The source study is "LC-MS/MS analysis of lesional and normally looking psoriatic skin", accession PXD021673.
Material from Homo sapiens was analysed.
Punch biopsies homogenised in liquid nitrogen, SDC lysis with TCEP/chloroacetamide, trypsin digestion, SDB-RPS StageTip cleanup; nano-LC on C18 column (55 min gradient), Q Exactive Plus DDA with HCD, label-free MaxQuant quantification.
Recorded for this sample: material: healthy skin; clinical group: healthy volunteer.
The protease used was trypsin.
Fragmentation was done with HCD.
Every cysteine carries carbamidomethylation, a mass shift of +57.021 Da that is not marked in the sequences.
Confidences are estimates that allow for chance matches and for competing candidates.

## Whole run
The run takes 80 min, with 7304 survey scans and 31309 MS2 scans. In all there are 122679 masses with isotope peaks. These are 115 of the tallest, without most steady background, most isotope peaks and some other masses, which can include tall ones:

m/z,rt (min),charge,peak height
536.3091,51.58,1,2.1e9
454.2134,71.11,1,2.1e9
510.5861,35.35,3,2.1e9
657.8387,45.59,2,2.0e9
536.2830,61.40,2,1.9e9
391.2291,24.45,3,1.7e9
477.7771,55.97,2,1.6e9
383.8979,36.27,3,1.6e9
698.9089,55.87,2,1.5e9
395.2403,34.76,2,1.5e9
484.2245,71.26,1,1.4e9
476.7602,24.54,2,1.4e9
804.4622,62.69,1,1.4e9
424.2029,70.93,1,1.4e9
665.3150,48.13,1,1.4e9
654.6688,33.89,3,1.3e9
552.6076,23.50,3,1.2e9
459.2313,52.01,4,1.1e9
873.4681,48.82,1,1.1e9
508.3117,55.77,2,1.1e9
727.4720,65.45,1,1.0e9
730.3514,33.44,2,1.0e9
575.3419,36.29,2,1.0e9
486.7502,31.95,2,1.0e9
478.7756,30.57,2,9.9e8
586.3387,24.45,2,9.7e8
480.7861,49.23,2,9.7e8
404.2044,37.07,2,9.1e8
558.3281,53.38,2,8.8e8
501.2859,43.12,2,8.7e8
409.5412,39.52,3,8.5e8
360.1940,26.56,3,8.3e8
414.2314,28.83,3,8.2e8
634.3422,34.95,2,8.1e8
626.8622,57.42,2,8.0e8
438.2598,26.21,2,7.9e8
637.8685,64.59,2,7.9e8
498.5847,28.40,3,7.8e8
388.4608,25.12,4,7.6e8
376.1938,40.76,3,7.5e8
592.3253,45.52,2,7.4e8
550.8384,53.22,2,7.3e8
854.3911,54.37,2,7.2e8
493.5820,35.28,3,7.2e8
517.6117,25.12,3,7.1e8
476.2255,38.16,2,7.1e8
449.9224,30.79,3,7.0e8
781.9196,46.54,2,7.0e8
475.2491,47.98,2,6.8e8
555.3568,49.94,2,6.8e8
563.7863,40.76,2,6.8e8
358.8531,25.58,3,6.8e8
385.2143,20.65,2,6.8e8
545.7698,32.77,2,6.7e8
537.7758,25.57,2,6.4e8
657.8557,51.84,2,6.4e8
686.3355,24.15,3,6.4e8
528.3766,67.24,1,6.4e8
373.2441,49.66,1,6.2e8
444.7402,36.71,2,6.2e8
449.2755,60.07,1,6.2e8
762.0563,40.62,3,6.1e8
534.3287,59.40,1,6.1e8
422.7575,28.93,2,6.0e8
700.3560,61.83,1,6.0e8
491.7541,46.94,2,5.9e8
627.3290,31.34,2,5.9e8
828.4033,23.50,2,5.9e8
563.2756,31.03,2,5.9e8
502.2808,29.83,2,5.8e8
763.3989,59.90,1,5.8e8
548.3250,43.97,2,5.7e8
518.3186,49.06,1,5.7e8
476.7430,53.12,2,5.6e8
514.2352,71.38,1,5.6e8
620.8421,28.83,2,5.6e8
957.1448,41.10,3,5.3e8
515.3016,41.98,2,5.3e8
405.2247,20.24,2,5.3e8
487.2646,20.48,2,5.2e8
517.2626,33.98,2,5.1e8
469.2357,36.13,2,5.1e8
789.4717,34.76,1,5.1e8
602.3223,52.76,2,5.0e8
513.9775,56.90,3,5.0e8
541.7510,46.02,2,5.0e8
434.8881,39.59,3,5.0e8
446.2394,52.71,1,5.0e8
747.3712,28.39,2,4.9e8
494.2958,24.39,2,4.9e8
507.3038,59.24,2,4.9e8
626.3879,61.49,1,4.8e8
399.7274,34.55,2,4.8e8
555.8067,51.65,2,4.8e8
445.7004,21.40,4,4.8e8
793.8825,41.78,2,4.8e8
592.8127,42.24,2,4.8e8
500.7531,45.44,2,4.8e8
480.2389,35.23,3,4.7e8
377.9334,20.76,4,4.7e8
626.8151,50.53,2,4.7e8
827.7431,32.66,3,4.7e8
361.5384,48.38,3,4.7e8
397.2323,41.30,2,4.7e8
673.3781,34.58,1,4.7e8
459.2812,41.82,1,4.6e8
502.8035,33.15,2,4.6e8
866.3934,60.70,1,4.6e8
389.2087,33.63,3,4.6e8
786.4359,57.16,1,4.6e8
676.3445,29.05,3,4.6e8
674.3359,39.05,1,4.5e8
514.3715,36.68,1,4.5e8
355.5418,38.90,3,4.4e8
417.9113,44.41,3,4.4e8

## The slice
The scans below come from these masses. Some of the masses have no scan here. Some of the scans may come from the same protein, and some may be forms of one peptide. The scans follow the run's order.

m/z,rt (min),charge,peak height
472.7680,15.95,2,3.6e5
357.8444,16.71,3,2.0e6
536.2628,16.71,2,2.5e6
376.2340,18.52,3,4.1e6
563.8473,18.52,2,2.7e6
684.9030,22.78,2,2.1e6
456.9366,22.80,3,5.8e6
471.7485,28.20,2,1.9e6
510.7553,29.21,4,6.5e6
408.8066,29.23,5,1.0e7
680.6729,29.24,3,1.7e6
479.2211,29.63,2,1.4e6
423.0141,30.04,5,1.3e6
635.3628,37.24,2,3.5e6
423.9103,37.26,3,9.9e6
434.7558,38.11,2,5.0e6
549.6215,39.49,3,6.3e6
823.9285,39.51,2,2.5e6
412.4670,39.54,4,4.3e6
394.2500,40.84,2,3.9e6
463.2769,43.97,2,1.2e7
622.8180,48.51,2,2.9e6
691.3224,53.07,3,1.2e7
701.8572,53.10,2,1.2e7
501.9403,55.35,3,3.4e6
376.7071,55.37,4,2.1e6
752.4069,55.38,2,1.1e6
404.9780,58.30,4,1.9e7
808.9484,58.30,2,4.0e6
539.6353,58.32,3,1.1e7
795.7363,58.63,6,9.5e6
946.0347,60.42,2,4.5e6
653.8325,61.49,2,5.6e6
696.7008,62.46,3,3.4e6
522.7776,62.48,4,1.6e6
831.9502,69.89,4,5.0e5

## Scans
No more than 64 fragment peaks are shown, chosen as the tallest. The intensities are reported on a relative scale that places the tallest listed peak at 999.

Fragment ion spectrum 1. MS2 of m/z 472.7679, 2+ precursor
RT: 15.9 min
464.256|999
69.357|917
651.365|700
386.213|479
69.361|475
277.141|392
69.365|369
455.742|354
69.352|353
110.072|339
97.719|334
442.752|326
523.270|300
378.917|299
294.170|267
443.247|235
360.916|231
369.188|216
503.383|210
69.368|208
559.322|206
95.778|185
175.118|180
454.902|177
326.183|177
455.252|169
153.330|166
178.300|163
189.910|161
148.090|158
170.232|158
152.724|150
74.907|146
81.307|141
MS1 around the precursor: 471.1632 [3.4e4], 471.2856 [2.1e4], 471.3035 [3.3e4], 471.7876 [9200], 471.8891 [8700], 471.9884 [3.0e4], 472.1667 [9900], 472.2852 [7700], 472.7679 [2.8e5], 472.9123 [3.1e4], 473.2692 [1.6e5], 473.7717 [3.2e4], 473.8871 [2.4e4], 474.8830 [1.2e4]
Plausible peptides:
1) HRKHPGGR [0.95]
Fragment matches: 110.072 (imm(H)); 175.118 (y1+); 277.141 (b2-NH3+); 294.170 (b2+); 326.183 (y6++); 369.188 (y4-NH3+); 386.213 (y4+); 464.256 (p-NH3++); 523.270 (y5+); 559.322 (b4+); 651.365 (y6+)

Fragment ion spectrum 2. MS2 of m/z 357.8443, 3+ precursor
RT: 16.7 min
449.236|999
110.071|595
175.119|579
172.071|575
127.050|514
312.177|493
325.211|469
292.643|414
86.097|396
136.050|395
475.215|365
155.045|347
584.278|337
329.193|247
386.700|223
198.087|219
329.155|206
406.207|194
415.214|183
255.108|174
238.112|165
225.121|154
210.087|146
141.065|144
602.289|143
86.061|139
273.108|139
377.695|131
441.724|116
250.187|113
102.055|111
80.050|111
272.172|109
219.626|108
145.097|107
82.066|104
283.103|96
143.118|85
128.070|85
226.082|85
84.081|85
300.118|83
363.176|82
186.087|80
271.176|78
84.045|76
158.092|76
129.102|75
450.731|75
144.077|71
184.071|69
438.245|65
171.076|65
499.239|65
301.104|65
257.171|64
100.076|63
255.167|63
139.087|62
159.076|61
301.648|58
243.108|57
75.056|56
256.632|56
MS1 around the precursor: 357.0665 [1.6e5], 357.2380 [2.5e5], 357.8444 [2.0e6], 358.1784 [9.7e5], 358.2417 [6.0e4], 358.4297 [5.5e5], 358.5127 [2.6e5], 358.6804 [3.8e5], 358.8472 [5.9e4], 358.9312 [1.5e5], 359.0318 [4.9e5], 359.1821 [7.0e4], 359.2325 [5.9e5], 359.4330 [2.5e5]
Plausible peptides:
1) GNAGGLH[Oxidation]HHR [0.90]
Fragment matches: 86.097 (imm(L/I)); 110.071 (imm(H)); 144.077 (a2+); 155.045 (b2-NH3+); 158.092 (y1-NH3+); 172.071 (b2+); 175.119 (y1+); 186.087 (int(NA)); 225.121 (y3++); 226.082 (b3-NH3+); 243.108 (b3+); 283.103 (b4-NH3+); 301.648 (y4++); 312.177 (y2+); 386.700 (y6++); 415.214 (y7++); 449.236 (y3+); 450.731 (y8++); 499.239 (y9-NH3++); 584.278 (y4-H2O+); 602.289 (y4+)

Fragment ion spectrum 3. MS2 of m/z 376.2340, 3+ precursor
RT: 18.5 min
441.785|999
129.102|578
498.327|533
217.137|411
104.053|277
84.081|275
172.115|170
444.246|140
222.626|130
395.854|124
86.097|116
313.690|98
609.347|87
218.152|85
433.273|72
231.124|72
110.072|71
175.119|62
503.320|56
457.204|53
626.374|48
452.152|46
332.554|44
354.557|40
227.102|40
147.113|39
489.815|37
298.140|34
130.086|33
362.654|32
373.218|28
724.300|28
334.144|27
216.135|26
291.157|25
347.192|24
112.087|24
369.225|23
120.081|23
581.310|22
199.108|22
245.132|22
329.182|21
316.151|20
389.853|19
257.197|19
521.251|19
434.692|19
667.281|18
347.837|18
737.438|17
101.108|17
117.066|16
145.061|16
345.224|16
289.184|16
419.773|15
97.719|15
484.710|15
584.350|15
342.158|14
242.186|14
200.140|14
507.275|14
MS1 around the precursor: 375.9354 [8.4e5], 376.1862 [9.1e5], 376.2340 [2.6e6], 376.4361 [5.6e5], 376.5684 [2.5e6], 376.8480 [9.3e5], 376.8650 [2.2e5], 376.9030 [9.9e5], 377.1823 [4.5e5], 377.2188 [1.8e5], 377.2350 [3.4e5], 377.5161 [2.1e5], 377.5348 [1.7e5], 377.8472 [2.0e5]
Plausible peptides:
1) MIKKPRPTR [0.98]
Fragment matches: 84.081 (imm(K-NH3)); 86.097 (imm(L/I)); 101.108 (imm(K)); 104.053 (imm(M)); 112.087 (imm(R-NH3)); 175.119 (y1+); 199.108 (int(PT)); 217.137 (a2+); 242.186 (int(IK)); 245.132 (b2+); 257.197 (int(KK)); 313.690 (y5++); 332.554 (y8+++); 369.225 (b6-NH3++); 373.218 (y3+); 433.273 (y7-NH3++); 441.785 (y7++); 489.815 (y8-NH3++); 498.327 (y8++); 609.347 (y5-NH3+); 626.374 (y5+)

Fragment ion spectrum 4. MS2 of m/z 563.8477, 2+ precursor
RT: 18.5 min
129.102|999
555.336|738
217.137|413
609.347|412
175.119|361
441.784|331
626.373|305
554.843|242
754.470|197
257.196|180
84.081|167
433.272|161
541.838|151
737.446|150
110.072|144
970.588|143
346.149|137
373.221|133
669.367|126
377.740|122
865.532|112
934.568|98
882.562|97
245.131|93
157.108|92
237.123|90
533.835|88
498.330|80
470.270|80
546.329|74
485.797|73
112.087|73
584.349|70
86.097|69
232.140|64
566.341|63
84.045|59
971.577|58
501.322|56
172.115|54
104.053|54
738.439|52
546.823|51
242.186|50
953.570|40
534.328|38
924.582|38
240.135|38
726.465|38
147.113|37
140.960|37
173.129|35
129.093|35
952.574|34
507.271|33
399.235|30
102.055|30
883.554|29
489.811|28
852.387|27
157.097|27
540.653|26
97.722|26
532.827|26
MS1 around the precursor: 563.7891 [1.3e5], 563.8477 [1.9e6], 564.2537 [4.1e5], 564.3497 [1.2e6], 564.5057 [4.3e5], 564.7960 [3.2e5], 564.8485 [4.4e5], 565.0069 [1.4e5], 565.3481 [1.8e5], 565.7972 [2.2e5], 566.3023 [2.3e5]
The same neutral mass as scan 3, in a different charge state and at about the same time. Recurring here: scan 3's b2+, y1+, y5+, y7++ and y8++.
Plausible peptides:
1) MIKKPRPTR [0.99]
Fragment matches: 84.081 (imm(K-NH3)); 86.097 (imm(L/I)); 104.053 (imm(M)); 112.087 (imm(R-NH3)); 157.108 (y1-H2O+); 175.119 (y1+); 217.137 (a2+); 242.186 (int(IK)); 245.131 (b2+); 257.196 (int(KK)); 377.740 (b6++); 433.272 (y7-NH3++); 441.784 (y7++); 489.811 (y8-NH3++); 498.330 (y8++); 501.322 (b4+); 554.843 (p-H2O++); 555.336 (p-NH3++); 609.347 (y5-NH3+); 626.373 (y5+); 737.446 (b6-NH3+); 754.470 (b6+); 865.532 (y7-NH3+); 882.562 (y7+); 924.582 (a8+); 934.568 (b8-H2O+); 952.574 (b8+); 953.570 (b8+ 13C)

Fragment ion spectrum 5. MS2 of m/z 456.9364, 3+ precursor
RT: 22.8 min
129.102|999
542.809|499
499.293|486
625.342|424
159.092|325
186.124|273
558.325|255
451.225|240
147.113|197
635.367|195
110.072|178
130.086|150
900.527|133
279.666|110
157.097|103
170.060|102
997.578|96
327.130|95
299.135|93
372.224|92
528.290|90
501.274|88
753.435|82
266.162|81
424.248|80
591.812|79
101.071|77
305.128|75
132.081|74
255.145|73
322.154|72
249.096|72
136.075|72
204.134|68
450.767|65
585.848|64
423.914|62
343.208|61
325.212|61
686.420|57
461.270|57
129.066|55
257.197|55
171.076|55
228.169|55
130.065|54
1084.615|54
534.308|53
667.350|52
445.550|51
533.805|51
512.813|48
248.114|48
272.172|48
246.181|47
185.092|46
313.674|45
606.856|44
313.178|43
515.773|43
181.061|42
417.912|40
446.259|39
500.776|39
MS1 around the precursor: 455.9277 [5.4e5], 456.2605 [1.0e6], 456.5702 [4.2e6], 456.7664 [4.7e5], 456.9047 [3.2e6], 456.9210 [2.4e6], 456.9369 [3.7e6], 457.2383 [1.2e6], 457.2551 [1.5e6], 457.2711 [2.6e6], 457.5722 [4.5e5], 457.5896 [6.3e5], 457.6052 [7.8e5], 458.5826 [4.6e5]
Plausible peptides:
1) VGKSPPVRGSLSGK [0.99]
Fragment matches: 129.102 (a2+); 130.086 (y1-NH3+); 147.113 (y1+); 157.097 (b2+); 185.092 (int(SP)); 186.124 (y2-H2O+); 204.134 (y2+); 257.197 (a3+); 372.224 (b4+); 423.914 (y13+++); 424.248 (y13+++ 13C); 450.767 (y9++); 499.293 (y10++); 533.805 (y11-H2O++); 534.308 (y11-H2O++ 13C); 542.809 (y11++); 606.856 (y12++); 635.367 (y13++); 900.527 (y9+); 997.578 (y10+); 1084.615 (y11+)

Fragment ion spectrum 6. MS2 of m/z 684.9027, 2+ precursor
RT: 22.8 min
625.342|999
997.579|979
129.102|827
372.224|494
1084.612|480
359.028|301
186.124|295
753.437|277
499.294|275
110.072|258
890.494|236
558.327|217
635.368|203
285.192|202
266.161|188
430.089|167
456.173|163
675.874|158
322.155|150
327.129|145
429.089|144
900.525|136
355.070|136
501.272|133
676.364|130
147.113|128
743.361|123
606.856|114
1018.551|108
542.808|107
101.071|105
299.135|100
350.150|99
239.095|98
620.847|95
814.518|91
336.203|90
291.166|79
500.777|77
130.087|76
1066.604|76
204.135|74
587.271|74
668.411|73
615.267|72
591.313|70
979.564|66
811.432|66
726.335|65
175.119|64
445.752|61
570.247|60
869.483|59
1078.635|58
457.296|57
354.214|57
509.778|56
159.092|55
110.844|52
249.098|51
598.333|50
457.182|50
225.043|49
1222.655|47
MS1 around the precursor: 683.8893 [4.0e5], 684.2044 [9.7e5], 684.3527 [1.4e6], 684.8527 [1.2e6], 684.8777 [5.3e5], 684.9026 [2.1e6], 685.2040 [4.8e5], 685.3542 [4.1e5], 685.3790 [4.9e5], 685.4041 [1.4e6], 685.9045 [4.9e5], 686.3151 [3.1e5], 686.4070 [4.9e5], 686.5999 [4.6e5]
Same neutral mass as scan 5, at another charge and at about the same time. The peaks in common include scan 5's y2+, y9+, y10+, y10++, y11+, y11++, y12++ and y13++.
Plausible peptides:
1) VGKSPPVRGSLSGK [0.99]
Fragment matches: 129.102 (a2+); 130.087 (y1-NH3+); 147.113 (y1+); 186.124 (y2-H2O+); 204.135 (y2+); 285.192 (b3+); 291.166 (y3+); 354.214 (b4-H2O+); 372.224 (b4+); 499.294 (y10++); 542.808 (y11++); 606.856 (y12++); 635.368 (y13++); 900.525 (y9+); 979.564 (y10-H2O+); 997.579 (y10+); 1066.604 (y11-H2O+); 1078.635 (b11+); 1084.612 (y11+)

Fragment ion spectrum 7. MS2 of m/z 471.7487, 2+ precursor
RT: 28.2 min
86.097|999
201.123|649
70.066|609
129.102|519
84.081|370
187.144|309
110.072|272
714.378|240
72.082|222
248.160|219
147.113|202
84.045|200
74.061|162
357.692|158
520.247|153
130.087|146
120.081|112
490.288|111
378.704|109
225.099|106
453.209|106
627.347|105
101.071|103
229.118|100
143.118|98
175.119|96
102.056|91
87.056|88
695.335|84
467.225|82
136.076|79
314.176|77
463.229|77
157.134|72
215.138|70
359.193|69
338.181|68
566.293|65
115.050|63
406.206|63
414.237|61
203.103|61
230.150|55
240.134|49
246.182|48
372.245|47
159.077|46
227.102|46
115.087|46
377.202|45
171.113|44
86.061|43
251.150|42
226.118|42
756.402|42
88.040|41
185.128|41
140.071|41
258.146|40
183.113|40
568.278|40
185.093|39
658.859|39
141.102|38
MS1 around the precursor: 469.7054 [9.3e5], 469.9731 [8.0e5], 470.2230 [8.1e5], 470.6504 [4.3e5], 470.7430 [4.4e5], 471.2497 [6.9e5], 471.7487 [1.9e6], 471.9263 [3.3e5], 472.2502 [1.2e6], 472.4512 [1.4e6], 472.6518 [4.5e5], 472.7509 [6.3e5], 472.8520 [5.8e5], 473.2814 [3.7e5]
Plausible peptides:
1) DLSHIETK [0.99]
Fragment matches: 74.061 (imm(T)); 84.045 (imm(E-H2O)); 84.081 (imm(K-NH3)); 86.097 (imm(L/I)); 88.040 (a1+); 102.056 (imm(E)); 110.072 (imm(H)); 129.102 (y1-H2O+); 130.087 (y1-NH3+); 147.113 (y1+); 201.123 (a2+); 225.099 (int(SH)); 229.118 (b2+); 230.150 (y2-H2O+); 248.160 (y2+); 251.150 (int(HI)); 314.176 (y5++); 338.181 (int(LSH)); 357.692 (y6++); 359.193 (y3-H2O+); 377.202 (y3+); 414.237 (y7++); 453.209 (b4+); 467.225 (int(SHIE)); 490.288 (y4+); 566.293 (b5+); 627.347 (y5+); 695.335 (b6+); 714.378 (y6+)

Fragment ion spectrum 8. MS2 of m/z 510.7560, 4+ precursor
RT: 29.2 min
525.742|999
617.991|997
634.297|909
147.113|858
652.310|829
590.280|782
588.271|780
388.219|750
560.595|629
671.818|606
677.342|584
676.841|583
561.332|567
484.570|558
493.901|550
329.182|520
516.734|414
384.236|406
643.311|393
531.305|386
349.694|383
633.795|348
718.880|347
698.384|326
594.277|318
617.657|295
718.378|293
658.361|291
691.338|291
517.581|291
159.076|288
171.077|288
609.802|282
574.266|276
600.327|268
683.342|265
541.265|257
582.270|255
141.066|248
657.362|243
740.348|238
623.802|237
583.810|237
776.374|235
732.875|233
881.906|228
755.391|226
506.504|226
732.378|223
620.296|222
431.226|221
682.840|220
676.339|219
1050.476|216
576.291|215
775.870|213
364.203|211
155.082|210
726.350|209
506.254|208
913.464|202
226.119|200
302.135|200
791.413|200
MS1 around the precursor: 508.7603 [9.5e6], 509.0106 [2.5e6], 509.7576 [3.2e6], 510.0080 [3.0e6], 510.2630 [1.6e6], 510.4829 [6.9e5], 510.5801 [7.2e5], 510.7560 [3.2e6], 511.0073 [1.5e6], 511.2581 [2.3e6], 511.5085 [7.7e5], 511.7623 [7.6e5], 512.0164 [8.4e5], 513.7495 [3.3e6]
Plausible peptides:
1) RLNFSHGTHEYHAETIK [0.99]
Fragment matches: 147.113 (y1+); 302.135 (int(AET)); 349.694 (y6++); 384.236 (b3+); 431.226 (y7++); 493.901 (b12+++); 506.254 (p-H2O++++); 506.504 (p-NH3++++); 517.581 (b13+++); 531.305 (b4+); 560.595 (b14+++); 594.277 (b15+++); 600.327 (b5-H2O+); 643.311 (y11++); 671.818 (b11++); 698.384 (y6+); 740.348 (b12++); 755.391 (b6+); 775.870 (b13++); 776.374 (b13++ 13C); 881.906 (b15-H2O++); 913.464 (b8+)

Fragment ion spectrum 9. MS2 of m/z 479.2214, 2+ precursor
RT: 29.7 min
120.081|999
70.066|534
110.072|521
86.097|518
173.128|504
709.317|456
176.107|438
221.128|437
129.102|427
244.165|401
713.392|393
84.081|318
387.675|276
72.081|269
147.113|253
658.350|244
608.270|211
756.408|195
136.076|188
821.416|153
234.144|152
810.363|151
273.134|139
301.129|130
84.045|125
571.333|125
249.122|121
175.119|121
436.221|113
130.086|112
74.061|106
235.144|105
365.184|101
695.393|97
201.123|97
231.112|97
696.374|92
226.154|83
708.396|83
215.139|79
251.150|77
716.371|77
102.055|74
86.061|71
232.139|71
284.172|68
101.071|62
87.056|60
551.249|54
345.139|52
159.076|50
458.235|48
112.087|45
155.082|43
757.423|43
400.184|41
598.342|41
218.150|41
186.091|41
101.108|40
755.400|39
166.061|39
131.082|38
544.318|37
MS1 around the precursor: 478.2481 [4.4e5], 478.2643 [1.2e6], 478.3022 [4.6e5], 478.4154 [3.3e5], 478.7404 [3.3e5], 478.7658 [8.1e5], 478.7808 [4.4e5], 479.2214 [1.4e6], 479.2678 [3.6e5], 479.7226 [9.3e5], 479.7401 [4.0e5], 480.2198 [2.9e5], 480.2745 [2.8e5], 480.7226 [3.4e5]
Plausible peptides:
1) FTTGDAMSK [0.99]
Fragment matches: 74.061 (imm(T)); 84.081 (imm(K-NH3)); 101.108 (imm(K)); 120.081 (imm(F)); 129.102 (y1-H2O+); 130.086 (y1-NH3+); 147.113 (y1+); 221.128 (a2+); 231.112 (b2-H2O+); 234.144 (y2+); 249.122 (b2+); 345.139 (int(TGDA)); 365.184 (y3+); 436.221 (y4+); 551.249 (y5+); 608.270 (y6+); 709.317 (y7+); 810.363 (y8+)

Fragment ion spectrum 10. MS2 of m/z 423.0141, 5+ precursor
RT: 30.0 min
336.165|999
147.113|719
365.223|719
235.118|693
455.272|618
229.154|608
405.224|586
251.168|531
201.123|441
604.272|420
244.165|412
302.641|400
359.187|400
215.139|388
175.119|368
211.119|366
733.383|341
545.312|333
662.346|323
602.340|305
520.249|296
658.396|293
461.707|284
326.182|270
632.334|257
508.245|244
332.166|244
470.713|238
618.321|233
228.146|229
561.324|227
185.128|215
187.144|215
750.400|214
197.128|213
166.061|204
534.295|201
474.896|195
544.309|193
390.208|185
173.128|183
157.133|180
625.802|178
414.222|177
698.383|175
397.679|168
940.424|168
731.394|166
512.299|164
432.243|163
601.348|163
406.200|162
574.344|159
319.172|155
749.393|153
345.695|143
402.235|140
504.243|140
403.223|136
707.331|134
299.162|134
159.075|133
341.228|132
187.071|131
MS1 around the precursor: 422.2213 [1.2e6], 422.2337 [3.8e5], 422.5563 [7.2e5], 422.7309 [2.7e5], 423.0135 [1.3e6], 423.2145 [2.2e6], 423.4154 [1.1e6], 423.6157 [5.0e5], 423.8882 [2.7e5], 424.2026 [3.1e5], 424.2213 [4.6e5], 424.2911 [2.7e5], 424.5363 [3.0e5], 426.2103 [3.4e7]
Against scan 8, the neutral mass is about 71.04 Da heavier. Shared peaks include scan 8's y1+ and y6+. Shifted by that mass, divided by the ion's charge: that scan's b3+ to 455.272 (b4+ here), b4+ to 602.340 (b5+ here), b11++ to 707.331 (b12++ here).
Plausible peptides:
1) ARLNFSHGTHEYHAETIK [0.99]
Fragment matches: 147.113 (y1+); 211.119 (b2-NH3+); 228.146 (b2+); 341.228 (b3+); 455.272 (b4+); 474.896 (y12+++); 561.324 (y5+); 574.344 (a5+); 602.340 (b5+); 625.802 (b11++); 698.383 (y6+); 707.331 (b12++)

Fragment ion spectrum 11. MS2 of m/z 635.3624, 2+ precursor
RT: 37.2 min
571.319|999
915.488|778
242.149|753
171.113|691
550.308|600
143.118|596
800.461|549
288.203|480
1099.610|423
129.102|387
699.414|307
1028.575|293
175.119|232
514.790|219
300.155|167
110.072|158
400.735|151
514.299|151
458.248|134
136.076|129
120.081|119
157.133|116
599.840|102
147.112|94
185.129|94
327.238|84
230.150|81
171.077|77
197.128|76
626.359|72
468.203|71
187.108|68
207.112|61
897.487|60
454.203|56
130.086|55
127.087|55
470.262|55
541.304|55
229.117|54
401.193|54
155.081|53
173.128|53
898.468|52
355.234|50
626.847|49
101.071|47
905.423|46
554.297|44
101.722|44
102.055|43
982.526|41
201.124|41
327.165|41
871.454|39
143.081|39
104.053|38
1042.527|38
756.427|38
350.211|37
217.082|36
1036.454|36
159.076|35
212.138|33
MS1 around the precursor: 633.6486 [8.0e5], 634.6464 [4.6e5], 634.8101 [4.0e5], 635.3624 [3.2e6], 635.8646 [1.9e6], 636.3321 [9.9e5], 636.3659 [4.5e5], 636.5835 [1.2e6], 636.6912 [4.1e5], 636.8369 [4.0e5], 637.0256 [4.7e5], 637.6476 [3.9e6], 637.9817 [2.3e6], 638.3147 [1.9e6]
Plausible peptides:
1) AVALDTKGPEIR [0.99]
Fragment matches: 102.055 (imm(E)); 127.087 (int(GP-CO)); 143.118 (a2+); 155.081 (int(GP)); 157.133 (int(AL-CO)); 171.113 (b2+); 175.119 (y1+); 185.129 (int(AL)); 201.124 (int(LD-CO)); 212.138 (int(TK-H2O)); 217.082 (int(DT)); 229.117 (int(LD)); 230.150 (int(TK)); 242.149 (b3+); 288.203 (y2+); 300.155 (int(ALD)); 327.238 (a4+); 355.234 (b4+); 400.735 (y7++); 458.248 (y8++); 470.262 (b5+); 514.299 (y4+); 514.790 (y9++); 541.304 (y10-H2O++); 550.308 (y10++); 554.297 (y5-NH3+); 599.840 (y11++); 626.359 (p-H2O++); 626.847 (p-NH3++); 756.427 (b8+); 800.461 (y7+); 897.487 (y8-H2O+); 898.468 (y8-NH3+); 915.488 (y8+); 982.526 (b10+); 1028.575 (y9+); 1099.610 (y10+)

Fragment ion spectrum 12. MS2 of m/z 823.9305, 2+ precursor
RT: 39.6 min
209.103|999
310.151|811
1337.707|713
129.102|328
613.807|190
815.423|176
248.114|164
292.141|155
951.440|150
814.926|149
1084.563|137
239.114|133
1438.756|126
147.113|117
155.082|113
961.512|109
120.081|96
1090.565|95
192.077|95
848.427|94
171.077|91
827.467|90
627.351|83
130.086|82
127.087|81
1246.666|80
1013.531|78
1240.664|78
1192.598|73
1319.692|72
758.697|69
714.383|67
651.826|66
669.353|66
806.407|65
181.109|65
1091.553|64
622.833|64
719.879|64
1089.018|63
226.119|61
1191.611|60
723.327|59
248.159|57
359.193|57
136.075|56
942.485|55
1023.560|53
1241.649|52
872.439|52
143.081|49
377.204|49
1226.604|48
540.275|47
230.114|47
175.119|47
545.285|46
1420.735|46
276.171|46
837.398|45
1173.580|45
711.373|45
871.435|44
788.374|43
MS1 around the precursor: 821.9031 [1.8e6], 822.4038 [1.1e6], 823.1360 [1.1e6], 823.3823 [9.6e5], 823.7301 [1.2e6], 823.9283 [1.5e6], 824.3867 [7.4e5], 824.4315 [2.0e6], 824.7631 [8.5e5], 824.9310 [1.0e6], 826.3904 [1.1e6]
Relative to scan 7, the neutral mass is about 704.36 Da heavier. Recurring here: scan 7's y1+, y2+, y3+, y5+ and y6+.
Plausible peptides:
1) AHTPGVAADLSHIETK [0.99]
Fragment matches: 127.087 (int(PG-CO)); 129.102 (y1-H2O+); 130.086 (y1-NH3+); 143.081 (int(AA)); 147.113 (y1+); 155.082 (int(PG)); 181.109 (a2+); 209.103 (b2+); 239.114 (int(HT)); 248.159 (y2+); 292.141 (b3-H2O+); 310.151 (b3+); 359.193 (y3-H2O+); 377.204 (y3+); 545.285 (b6-H2O+); 627.351 (y5+); 669.353 (y13++); 711.373 (y14-NH3++); 714.383 (y6+); 719.879 (y14++); 814.926 (p-H2O++); 815.423 (p-NH3++); 827.467 (y7+); 942.485 (y8+); 1013.531 (y9+); 1084.563 (y10+); 1240.664 (y12+); 1319.692 (y13-H2O+); 1337.707 (y13+); 1420.735 (y14-H2O+); 1438.756 (y14+)

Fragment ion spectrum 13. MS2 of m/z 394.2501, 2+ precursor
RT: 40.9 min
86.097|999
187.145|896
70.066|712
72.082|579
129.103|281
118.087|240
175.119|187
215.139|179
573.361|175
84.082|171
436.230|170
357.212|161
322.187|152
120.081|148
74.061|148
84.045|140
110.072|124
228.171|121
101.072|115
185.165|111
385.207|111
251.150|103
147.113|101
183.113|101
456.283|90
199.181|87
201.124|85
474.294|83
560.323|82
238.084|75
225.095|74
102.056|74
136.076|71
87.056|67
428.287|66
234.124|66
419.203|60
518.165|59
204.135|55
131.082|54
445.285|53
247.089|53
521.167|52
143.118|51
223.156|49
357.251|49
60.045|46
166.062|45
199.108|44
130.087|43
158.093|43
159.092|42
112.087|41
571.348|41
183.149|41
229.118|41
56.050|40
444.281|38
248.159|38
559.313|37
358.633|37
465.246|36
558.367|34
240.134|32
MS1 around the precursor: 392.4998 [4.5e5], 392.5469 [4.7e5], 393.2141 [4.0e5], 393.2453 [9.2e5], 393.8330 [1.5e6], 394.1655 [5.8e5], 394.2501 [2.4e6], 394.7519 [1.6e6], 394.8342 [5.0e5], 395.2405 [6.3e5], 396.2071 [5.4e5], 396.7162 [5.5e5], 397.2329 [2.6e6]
Plausible peptides:
1) TLVKEVV [0.40]
2) something unlisted [0.60]
Fragment matches: 72.082 (imm(V)); 74.061 (a1+); 84.045 (imm(E-H2O)); 84.082 (imm(K-NH3)); 86.097 (imm(L/I)); 102.056 (imm(E)); 118.087 (y1+); 187.145 (a2+); 201.124 (int(EV-CO)); 215.139 (b2+); 228.171 (int(VK)); 229.118 (int(EV)); 357.212 (int(VKE)); 456.283 (y4-H2O+); 474.294 (y4+); 571.348 (b5+); 573.361 (y5+)

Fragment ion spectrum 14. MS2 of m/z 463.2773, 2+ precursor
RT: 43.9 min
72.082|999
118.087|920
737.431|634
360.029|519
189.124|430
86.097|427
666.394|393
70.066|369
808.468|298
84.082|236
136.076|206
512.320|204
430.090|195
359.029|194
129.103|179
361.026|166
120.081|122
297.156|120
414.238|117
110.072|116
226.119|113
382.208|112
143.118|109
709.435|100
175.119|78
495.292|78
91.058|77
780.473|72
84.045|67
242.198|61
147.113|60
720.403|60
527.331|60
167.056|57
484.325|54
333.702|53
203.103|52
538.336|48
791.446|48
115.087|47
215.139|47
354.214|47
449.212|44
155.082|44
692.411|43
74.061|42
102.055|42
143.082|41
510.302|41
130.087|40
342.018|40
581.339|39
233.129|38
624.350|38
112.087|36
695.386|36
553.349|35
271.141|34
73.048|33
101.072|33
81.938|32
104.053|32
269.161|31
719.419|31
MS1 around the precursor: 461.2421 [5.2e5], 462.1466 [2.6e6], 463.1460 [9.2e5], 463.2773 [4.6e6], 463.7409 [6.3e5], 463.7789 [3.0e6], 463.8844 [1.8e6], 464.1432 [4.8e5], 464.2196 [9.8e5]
Plausible peptides:
1) KGVNLPGAAV [0.60]
2) something unlisted [0.40]
Fragment matches: 70.066 (imm(P)); 72.082 (imm(V)); 84.082 (imm(K-NH3)); 86.097 (imm(L/I)); 115.087 (int(AA-CO)); 118.087 (y1+); 143.082 (int(AA)); 155.082 (int(PG)); 189.124 (y2+); 226.119 (int(PGA)); 271.141 (int(GVN)); 297.156 (int(PGAA)); 333.702 (b7++); 382.208 (b4-NH3+); 414.238 (y5+); 484.325 (a5+); 495.292 (b5-NH3+); 512.320 (b5+); 666.394 (b7+); 709.435 (a8+); 719.419 (b8-H2O+); 720.403 (b8-NH3+); 737.431 (b8+); 780.473 (a9+); 791.446 (b9-NH3+); 808.468 (b9+)

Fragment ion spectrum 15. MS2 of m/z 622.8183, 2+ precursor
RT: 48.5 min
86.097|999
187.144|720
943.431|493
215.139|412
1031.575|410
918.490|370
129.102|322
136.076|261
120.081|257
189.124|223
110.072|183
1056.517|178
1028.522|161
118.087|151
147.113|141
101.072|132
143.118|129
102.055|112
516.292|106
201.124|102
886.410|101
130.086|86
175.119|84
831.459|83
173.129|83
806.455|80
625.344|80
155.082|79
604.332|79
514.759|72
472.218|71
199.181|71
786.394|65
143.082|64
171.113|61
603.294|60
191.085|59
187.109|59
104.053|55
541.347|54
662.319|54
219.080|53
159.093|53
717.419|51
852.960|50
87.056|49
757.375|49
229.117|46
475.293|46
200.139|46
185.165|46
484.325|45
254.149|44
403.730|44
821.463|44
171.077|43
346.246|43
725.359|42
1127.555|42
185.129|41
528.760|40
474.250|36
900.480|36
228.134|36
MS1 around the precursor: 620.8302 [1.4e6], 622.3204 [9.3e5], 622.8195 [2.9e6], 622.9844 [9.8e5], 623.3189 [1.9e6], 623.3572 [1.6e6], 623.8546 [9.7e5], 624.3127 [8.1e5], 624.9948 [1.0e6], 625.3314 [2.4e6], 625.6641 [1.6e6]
Plausible peptides:
1) SMVREPGEGLAV [0.99]
Fragment matches: 86.097 (imm(L/I)); 102.055 (imm(E)); 104.053 (imm(M)); 118.087 (y1+); 171.113 (y2-H2O+); 189.124 (y2+); 191.085 (a2+); 219.080 (b2+); 472.218 (b9++); 474.250 (b4+); 528.760 (b10++); 603.294 (b5+); 757.375 (b7+); 886.410 (b8+); 943.431 (b9+); 1028.522 (a10+); 1056.517 (b10+); 1127.555 (b11+)

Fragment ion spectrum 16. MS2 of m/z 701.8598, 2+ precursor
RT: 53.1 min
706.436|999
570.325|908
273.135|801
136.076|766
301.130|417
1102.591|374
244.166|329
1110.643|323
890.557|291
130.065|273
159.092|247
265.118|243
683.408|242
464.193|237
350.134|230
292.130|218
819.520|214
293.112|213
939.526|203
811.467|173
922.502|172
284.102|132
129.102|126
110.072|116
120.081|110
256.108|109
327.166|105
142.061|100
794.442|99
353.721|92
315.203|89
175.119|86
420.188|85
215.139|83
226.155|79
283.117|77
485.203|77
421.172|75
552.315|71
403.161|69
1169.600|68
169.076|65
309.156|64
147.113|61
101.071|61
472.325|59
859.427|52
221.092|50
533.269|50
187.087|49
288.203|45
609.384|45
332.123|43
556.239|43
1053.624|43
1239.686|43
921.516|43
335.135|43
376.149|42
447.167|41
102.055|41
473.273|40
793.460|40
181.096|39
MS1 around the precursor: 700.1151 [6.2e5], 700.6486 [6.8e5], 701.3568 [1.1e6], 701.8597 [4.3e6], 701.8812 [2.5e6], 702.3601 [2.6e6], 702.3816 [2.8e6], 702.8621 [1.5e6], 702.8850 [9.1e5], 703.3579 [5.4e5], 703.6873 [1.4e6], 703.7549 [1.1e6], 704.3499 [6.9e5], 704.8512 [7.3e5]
Plausible peptides:
1) NWYQQLPGTAPK [0.99]
Fragment matches: 101.071 (imm(Q)); 129.102 (y1-H2O+); 136.076 (imm(Y)); 147.113 (y1+); 159.092 (imm(W)); 226.155 (y2-H2O+); 244.166 (y2+); 273.135 (a2+); 283.117 (b2-H2O+); 284.102 (b2-NH3+); 292.130 (int(YQ)); 301.130 (b2+); 315.203 (y3+); 327.166 (int(PGTA)); 420.188 (int(YQQ)); 447.167 (b3-NH3+); 464.193 (b3+); 473.273 (y5+); 533.269 (int(YQQL)); 552.315 (y6-H2O+); 570.325 (y6+); 683.408 (y7+); 793.460 (y8-H2O+); 794.442 (y8-NH3+); 811.467 (y8+); 921.516 (y9-H2O+); 922.502 (y9-NH3+); 939.526 (y9+); 1102.591 (y10+)

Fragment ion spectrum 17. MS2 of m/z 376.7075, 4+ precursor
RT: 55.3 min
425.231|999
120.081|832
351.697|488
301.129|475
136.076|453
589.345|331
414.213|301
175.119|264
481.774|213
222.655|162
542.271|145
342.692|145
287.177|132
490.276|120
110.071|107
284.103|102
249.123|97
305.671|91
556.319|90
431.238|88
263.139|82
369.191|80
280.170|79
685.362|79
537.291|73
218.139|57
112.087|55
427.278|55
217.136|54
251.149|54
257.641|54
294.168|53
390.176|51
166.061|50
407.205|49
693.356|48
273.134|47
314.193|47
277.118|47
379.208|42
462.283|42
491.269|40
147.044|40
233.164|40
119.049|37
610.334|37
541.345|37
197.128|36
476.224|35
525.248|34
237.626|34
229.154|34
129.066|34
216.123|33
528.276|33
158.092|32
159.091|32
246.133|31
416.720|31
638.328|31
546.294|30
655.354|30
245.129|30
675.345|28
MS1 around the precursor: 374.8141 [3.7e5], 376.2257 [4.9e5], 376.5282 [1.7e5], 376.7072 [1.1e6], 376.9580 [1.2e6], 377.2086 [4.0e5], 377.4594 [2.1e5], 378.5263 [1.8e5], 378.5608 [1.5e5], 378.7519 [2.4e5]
Plausible peptides:
1) YHLQLFEELRR [0.99]
Fragment matches: 110.071 (imm(H)); 112.087 (imm(R-NH3)); 120.081 (imm(F)); 136.076 (imm(Y)); 158.092 (y1-NH3+); 175.119 (y1+); 222.655 (y3++); 249.123 (int(FE-CO)); 251.149 (int(HL)); 273.134 (a2+); 277.118 (int(FE)); 287.177 (y4++); 301.129 (b2+); 314.193 (y2-NH3+); 342.692 (y5-H2O++); 351.697 (y5++); 379.208 (int(HLQ)); 414.213 (b3+); 416.720 (y6-NH3++); 425.231 (y6++); 427.278 (y3-NH3+); 481.774 (y7++); 525.248 (b4-NH3+); 528.276 (int(EELR)); 537.291 (y8-NH3++); 542.271 (b4+); 556.319 (y4-NH3+); 638.328 (b5-NH3+); 655.354 (b5+); 685.362 (y5-NH3+)

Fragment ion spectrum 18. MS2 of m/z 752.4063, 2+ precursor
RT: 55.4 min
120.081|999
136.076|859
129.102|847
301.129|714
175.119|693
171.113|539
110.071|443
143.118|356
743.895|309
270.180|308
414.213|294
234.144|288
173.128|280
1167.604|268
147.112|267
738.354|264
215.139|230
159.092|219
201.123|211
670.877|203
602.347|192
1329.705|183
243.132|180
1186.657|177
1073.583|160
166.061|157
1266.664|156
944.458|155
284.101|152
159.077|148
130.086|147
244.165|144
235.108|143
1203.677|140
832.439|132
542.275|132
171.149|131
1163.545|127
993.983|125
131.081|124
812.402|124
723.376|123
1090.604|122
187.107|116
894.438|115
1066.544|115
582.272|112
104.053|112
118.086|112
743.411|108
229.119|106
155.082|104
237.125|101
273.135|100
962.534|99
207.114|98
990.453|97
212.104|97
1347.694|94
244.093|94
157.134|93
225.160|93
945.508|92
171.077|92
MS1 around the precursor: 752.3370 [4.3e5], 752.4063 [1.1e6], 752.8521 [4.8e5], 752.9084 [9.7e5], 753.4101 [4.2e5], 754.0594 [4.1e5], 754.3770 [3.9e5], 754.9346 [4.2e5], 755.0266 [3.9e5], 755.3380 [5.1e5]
The same neutral mass as scan 17, in a different charge state and at about the same time. Recurring here: that scan's b2+, b3+, b4+ and y1+.
Plausible peptides:
1) YHLQLFEELRR [0.99]
Fragment matches: 110.071 (imm(H)); 120.081 (imm(F)); 136.076 (imm(Y)); 175.119 (y1+); 215.139 (int(EL-CO)); 243.132 (int(EL)); 273.135 (a2+); 301.129 (b2+); 414.213 (b3+); 542.275 (b4+); 602.347 (y9++); 670.877 (y10++); 743.411 (p-H2O++); 743.895 (p-NH3++); 832.439 (y6-NH3+); 945.508 (y7-NH3+); 962.534 (y7+); 1073.583 (y8-NH3+); 1090.604 (y8+); 1186.657 (y9-NH3+); 1203.677 (y9+); 1329.705 (b10+)

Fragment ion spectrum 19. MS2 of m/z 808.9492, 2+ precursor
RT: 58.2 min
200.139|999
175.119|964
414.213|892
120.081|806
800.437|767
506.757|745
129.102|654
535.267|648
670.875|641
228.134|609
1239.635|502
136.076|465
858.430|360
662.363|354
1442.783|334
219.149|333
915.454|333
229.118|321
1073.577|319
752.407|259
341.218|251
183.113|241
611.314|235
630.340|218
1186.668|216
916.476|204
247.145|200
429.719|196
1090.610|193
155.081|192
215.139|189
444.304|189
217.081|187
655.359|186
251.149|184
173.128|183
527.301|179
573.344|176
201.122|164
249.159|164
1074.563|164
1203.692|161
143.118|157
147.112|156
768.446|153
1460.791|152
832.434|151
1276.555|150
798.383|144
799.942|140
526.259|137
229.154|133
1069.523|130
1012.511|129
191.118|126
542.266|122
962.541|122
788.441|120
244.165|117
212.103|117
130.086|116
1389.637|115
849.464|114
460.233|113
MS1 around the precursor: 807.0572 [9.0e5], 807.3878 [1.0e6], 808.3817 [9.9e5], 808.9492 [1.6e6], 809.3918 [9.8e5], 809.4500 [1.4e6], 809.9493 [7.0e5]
Relative to scan 17, the neutral mass is about 113.08 Da heavier. Shared peaks include that scan's y1+. Shifted by that mass: scan 17's b2+ to 414.213 (b3+ here), b3+ to 527.301 (b4+ here), b4+ to 655.359 (b5+ here), b5+ to 768.446 (b6+ here).
Plausible peptides:
1) IYHLQLFEELRR [0.99]
Fragment matches: 120.081 (imm(F)); 136.076 (imm(Y)); 175.119 (y1+); 249.159 (a2+); 251.149 (int(HL)); 414.213 (b3+); 444.304 (y3+); 527.301 (b4+); 573.344 (y4+); 655.359 (b5+); 662.363 (y10-NH3++); 670.875 (y10++); 752.407 (y11++); 768.446 (b6+); 799.942 (p-H2O++); 800.437 (p-NH3++); 832.434 (y6-NH3+); 849.464 (y6+); 962.541 (y7+); 1073.577 (y8-NH3+); 1090.610 (y8+); 1186.668 (y9-NH3+); 1203.692 (y9+); 1442.783 (b11+)

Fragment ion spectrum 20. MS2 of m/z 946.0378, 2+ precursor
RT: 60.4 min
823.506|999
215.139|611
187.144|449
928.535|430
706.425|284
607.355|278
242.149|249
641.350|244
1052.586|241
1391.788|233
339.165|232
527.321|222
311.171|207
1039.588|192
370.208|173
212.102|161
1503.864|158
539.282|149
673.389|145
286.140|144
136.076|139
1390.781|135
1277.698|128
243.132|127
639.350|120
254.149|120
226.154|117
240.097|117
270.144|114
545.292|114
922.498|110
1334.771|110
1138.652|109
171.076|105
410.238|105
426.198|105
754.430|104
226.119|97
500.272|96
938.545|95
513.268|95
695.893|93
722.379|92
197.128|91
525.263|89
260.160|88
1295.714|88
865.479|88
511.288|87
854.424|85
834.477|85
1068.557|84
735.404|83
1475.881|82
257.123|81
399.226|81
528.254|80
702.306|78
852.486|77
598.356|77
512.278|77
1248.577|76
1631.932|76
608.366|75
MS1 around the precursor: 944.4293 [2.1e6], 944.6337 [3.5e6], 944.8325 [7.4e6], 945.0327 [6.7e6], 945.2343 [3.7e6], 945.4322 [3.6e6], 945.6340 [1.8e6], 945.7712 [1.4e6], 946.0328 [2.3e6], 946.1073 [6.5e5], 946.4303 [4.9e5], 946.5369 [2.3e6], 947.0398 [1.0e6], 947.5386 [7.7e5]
Plausible peptides:
1) TLLGDGPVVTDPKAPNVVV [0.90]
Fragment matches: 187.144 (a2+); 197.128 (b2-H2O+); 215.139 (b2+); 254.149 (int(GPV)); 286.140 (int(LGD)); 311.171 (int(PNV)); 399.226 (int(LLGD)); 410.238 (int(PNVV)); 500.272 (b5+); 511.288 (y10-H2O++); 527.321 (y5+); 539.282 (b6-H2O+); 598.356 (y6+); 607.355 (int(PKAPNV)); 735.404 (b8-H2O+); 823.506 (y8+); 834.477 (b9-H2O+); 852.486 (b9+); 938.545 (y9+); 1039.588 (y10+); 1068.557 (b11+); 1138.652 (y11+); 1334.771 (y13+); 1391.788 (y14+)

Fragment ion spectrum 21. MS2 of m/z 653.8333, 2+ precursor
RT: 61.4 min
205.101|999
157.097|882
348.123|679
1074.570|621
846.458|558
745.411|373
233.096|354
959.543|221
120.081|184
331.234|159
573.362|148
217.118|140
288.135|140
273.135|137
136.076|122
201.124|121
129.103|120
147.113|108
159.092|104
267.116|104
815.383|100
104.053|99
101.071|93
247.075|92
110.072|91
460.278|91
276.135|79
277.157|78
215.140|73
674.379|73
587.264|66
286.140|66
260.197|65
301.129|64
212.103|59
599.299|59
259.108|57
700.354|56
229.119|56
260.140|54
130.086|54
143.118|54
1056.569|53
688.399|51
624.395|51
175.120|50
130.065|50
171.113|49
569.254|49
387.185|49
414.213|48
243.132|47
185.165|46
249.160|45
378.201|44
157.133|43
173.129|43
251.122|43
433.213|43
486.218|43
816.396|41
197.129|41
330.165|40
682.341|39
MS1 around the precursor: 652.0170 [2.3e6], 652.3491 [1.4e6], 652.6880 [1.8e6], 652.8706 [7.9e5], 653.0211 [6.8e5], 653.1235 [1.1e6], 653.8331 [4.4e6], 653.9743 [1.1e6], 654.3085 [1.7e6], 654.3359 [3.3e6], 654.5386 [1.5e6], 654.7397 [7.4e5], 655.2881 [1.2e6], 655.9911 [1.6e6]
Plausible peptides:
1) TMDLTGDLEALK [0.99]
Fragment matches: 104.053 (imm(M)); 129.103 (y1-H2O+); 130.086 (y1-NH3+); 147.113 (y1+); 197.129 (int(LT-H2O)); 201.124 (int(DL-CO)); 205.101 (a2+); 215.140 (int(LT)); 229.119 (int(DL)); 233.096 (b2+); 243.132 (int(LE)); 247.075 (int(MD)); 260.197 (y2+); 286.140 (int(GDL)); 330.165 (int(DLT)); 331.234 (y3+); 348.123 (b3+); 387.185 (int(DLTG)); 460.278 (y4+); 573.362 (y5+); 745.411 (y7+); 846.458 (y8+); 959.543 (y9+); 1056.569 (y10-H2O+); 1074.570 (y10+)

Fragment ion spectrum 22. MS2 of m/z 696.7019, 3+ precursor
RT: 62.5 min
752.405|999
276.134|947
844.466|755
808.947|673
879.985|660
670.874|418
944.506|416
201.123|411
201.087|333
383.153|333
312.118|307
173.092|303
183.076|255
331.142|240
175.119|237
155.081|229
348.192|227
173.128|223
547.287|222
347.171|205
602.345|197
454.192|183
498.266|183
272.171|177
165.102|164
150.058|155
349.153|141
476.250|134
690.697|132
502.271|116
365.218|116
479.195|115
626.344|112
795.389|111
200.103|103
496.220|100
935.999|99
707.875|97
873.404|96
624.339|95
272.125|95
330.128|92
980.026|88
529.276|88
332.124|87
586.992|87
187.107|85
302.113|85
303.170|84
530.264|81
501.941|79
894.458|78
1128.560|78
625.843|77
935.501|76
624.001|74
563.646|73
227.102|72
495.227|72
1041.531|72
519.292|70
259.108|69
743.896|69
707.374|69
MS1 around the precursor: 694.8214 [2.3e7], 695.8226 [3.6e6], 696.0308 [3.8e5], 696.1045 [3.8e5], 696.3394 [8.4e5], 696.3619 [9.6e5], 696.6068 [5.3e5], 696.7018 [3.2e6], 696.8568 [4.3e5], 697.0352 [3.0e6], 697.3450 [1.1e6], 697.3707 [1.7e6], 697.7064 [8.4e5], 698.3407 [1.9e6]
Compared with scan 19, the neutral mass is about 471.20 Da heavier. Recurring here: scan 19's y1+, y10++ and y11++.
Plausible peptides:
1) EAEAAIYHLQLFEELRR [0.99]
Fragment matches: 173.092 (a2+); 175.119 (y1+); 183.076 (b2-H2O+); 201.087 (b2+); 272.125 (int(AEA)); 312.118 (b3-H2O+); 330.128 (b3+); 348.192 (int(AIY)); 383.153 (b4-H2O+); 454.192 (b5-H2O+); 586.992 (y14+++); 602.345 (y9++); 670.874 (y10++); 690.697 (p-H2O+++); 743.896 (y11-NH3++); 752.405 (y11++); 808.947 (y12++); 844.466 (y13++); 879.985 (y14++); 935.501 (y15-H2O++); 935.999 (y15-NH3++); 944.506 (y15++); 980.026 (y16++)

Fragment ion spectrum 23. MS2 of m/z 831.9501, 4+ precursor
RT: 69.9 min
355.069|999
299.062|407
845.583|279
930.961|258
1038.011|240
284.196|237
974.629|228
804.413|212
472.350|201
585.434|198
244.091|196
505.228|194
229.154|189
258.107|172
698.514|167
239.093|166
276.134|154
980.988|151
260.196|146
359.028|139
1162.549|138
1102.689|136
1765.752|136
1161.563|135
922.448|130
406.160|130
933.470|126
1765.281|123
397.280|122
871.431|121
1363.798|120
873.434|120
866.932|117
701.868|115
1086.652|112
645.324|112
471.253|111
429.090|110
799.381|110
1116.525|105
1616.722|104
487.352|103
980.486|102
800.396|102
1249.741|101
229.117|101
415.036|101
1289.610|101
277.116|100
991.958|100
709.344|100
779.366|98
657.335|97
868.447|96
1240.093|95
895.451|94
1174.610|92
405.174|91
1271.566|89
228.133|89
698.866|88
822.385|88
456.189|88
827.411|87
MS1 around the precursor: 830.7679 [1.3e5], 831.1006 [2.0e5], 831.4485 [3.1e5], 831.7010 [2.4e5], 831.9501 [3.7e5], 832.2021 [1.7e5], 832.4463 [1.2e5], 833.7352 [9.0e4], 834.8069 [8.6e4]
Plausible peptides:
1) KGADVWFKELDINTDGAVNFQEFLILVIK picked at isotope +2 [0.95]
Fragment matches: 228.133 (int(GAV)); 244.091 (int(GAD)); 260.196 (y2+); 405.174 (int(FQE)); 471.253 (b5+); 472.350 (y4+); 585.434 (y5+); 645.324 (b11++); 657.335 (b6+); 698.514 (y6+); 701.868 (b12++); 804.413 (b7+); 845.583 (y7+); 866.932 (b15++); 895.451 (b16++); 922.448 (b17-NH3++); 930.961 (b17++); 974.629 (y8+); 980.486 (b18++); 980.988 (b18++ 13C); 1102.689 (y9+); 1174.610 (b10+); 1249.741 (y10+); 1363.798 (y11+)

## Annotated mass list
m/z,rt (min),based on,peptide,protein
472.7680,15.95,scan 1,HRKHPGGR,RPL27A
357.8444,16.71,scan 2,GNAGGLH[Oxidation]HHR,RPL27A
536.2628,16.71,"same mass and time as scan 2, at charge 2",GNAGGLH[Oxidation]HHR,RPL27A
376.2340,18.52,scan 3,MIKKPRPTR,PKM
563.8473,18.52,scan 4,MIKKPRPTR,PKM
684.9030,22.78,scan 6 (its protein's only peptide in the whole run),VGKSPPVRGSLSGK,VCAN (rests on one peptide)
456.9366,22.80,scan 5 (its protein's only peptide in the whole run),VGKSPPVRGSLSGK,VCAN (rests on one peptide)
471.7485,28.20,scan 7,DLSHIETK,MDH2
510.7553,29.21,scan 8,RLNFSHGTHEYHAETIK,PKM
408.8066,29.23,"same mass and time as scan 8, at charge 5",RLNFSHGTHEYHAETIK,PKM
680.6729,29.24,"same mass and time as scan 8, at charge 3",RLNFSHGTHEYHAETIK,PKM
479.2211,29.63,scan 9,FTTGDAMSK,COTL1
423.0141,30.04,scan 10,ARLNFSHGTHEYHAETIK,PKM
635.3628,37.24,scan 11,AVALDTKGPEIR,PKM
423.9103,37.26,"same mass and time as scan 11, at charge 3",AVALDTKGPEIR,PKM
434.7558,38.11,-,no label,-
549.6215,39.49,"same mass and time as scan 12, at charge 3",AHTPGVAADLSHIETK,MDH2
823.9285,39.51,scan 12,AHTPGVAADLSHIETK,MDH2
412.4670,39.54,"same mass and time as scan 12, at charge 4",AHTPGVAADLSHIETK,MDH2
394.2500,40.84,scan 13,TLVKEVV (only a guess),"COTL1, if the peptide is right"
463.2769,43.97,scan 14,KGVNLPGAAV (uncertain),"PKM, if the peptide is right"
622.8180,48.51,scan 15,SMVREPGEGLAV,PCOLCE
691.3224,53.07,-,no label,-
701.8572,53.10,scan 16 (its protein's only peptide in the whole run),NWYQQLPGTAPK,IGLV1-44 (rests on one peptide)
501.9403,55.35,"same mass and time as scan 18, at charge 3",YHLQLFEELRR,PKM
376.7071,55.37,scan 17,YHLQLFEELRR,PKM
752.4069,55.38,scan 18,YHLQLFEELRR,PKM
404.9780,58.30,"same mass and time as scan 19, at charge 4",IYHLQLFEELRR,PKM
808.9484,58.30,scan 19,IYHLQLFEELRR,PKM
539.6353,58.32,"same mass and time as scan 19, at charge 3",IYHLQLFEELRR,PKM
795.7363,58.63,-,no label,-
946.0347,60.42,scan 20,TLLGDGPVVTDPKAPNVVV,ARHGDIB
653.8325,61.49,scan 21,TMDLTGDLEALK,ARHGDIB
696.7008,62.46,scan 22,EAEAAIYHLQLFEELRR,PKM
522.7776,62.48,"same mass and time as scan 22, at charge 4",EAEAAIYHLQLFEELRR,PKM
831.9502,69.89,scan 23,KGADVWFKELDINTDGAVNFQEFLILVIK picked at isotope +2,S100A8

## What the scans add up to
- Scans 1 and 2: 2 peptides of Large ribosomal subunit protein uL15 (RPL27A, P46776). These scans cover residues 25-42 of its 148 residues.
- Scans 3, 4, 8, 10, 11, 17, 18, 19 and 22: 7 peptides of Pyruvate kinase PKM (PKM, P14618). These scans cover residues 72-89, 109-120, 334-342 and 384-400 of its 531 residues. Scan 14 may belong here too.
- Scans 7 and 12: 2 peptides of Malate dehydrogenase, mitochondrial (MDH2, P40926). These scans cover residues 59-74 of its 338 residues.
- Scans 20 and 21: 2 peptides of Rho GDP-dissociation inhibitor 2 (ARHGDIB, P52566). These scans cover residues 51-69 and 84-95 of its 201 residues.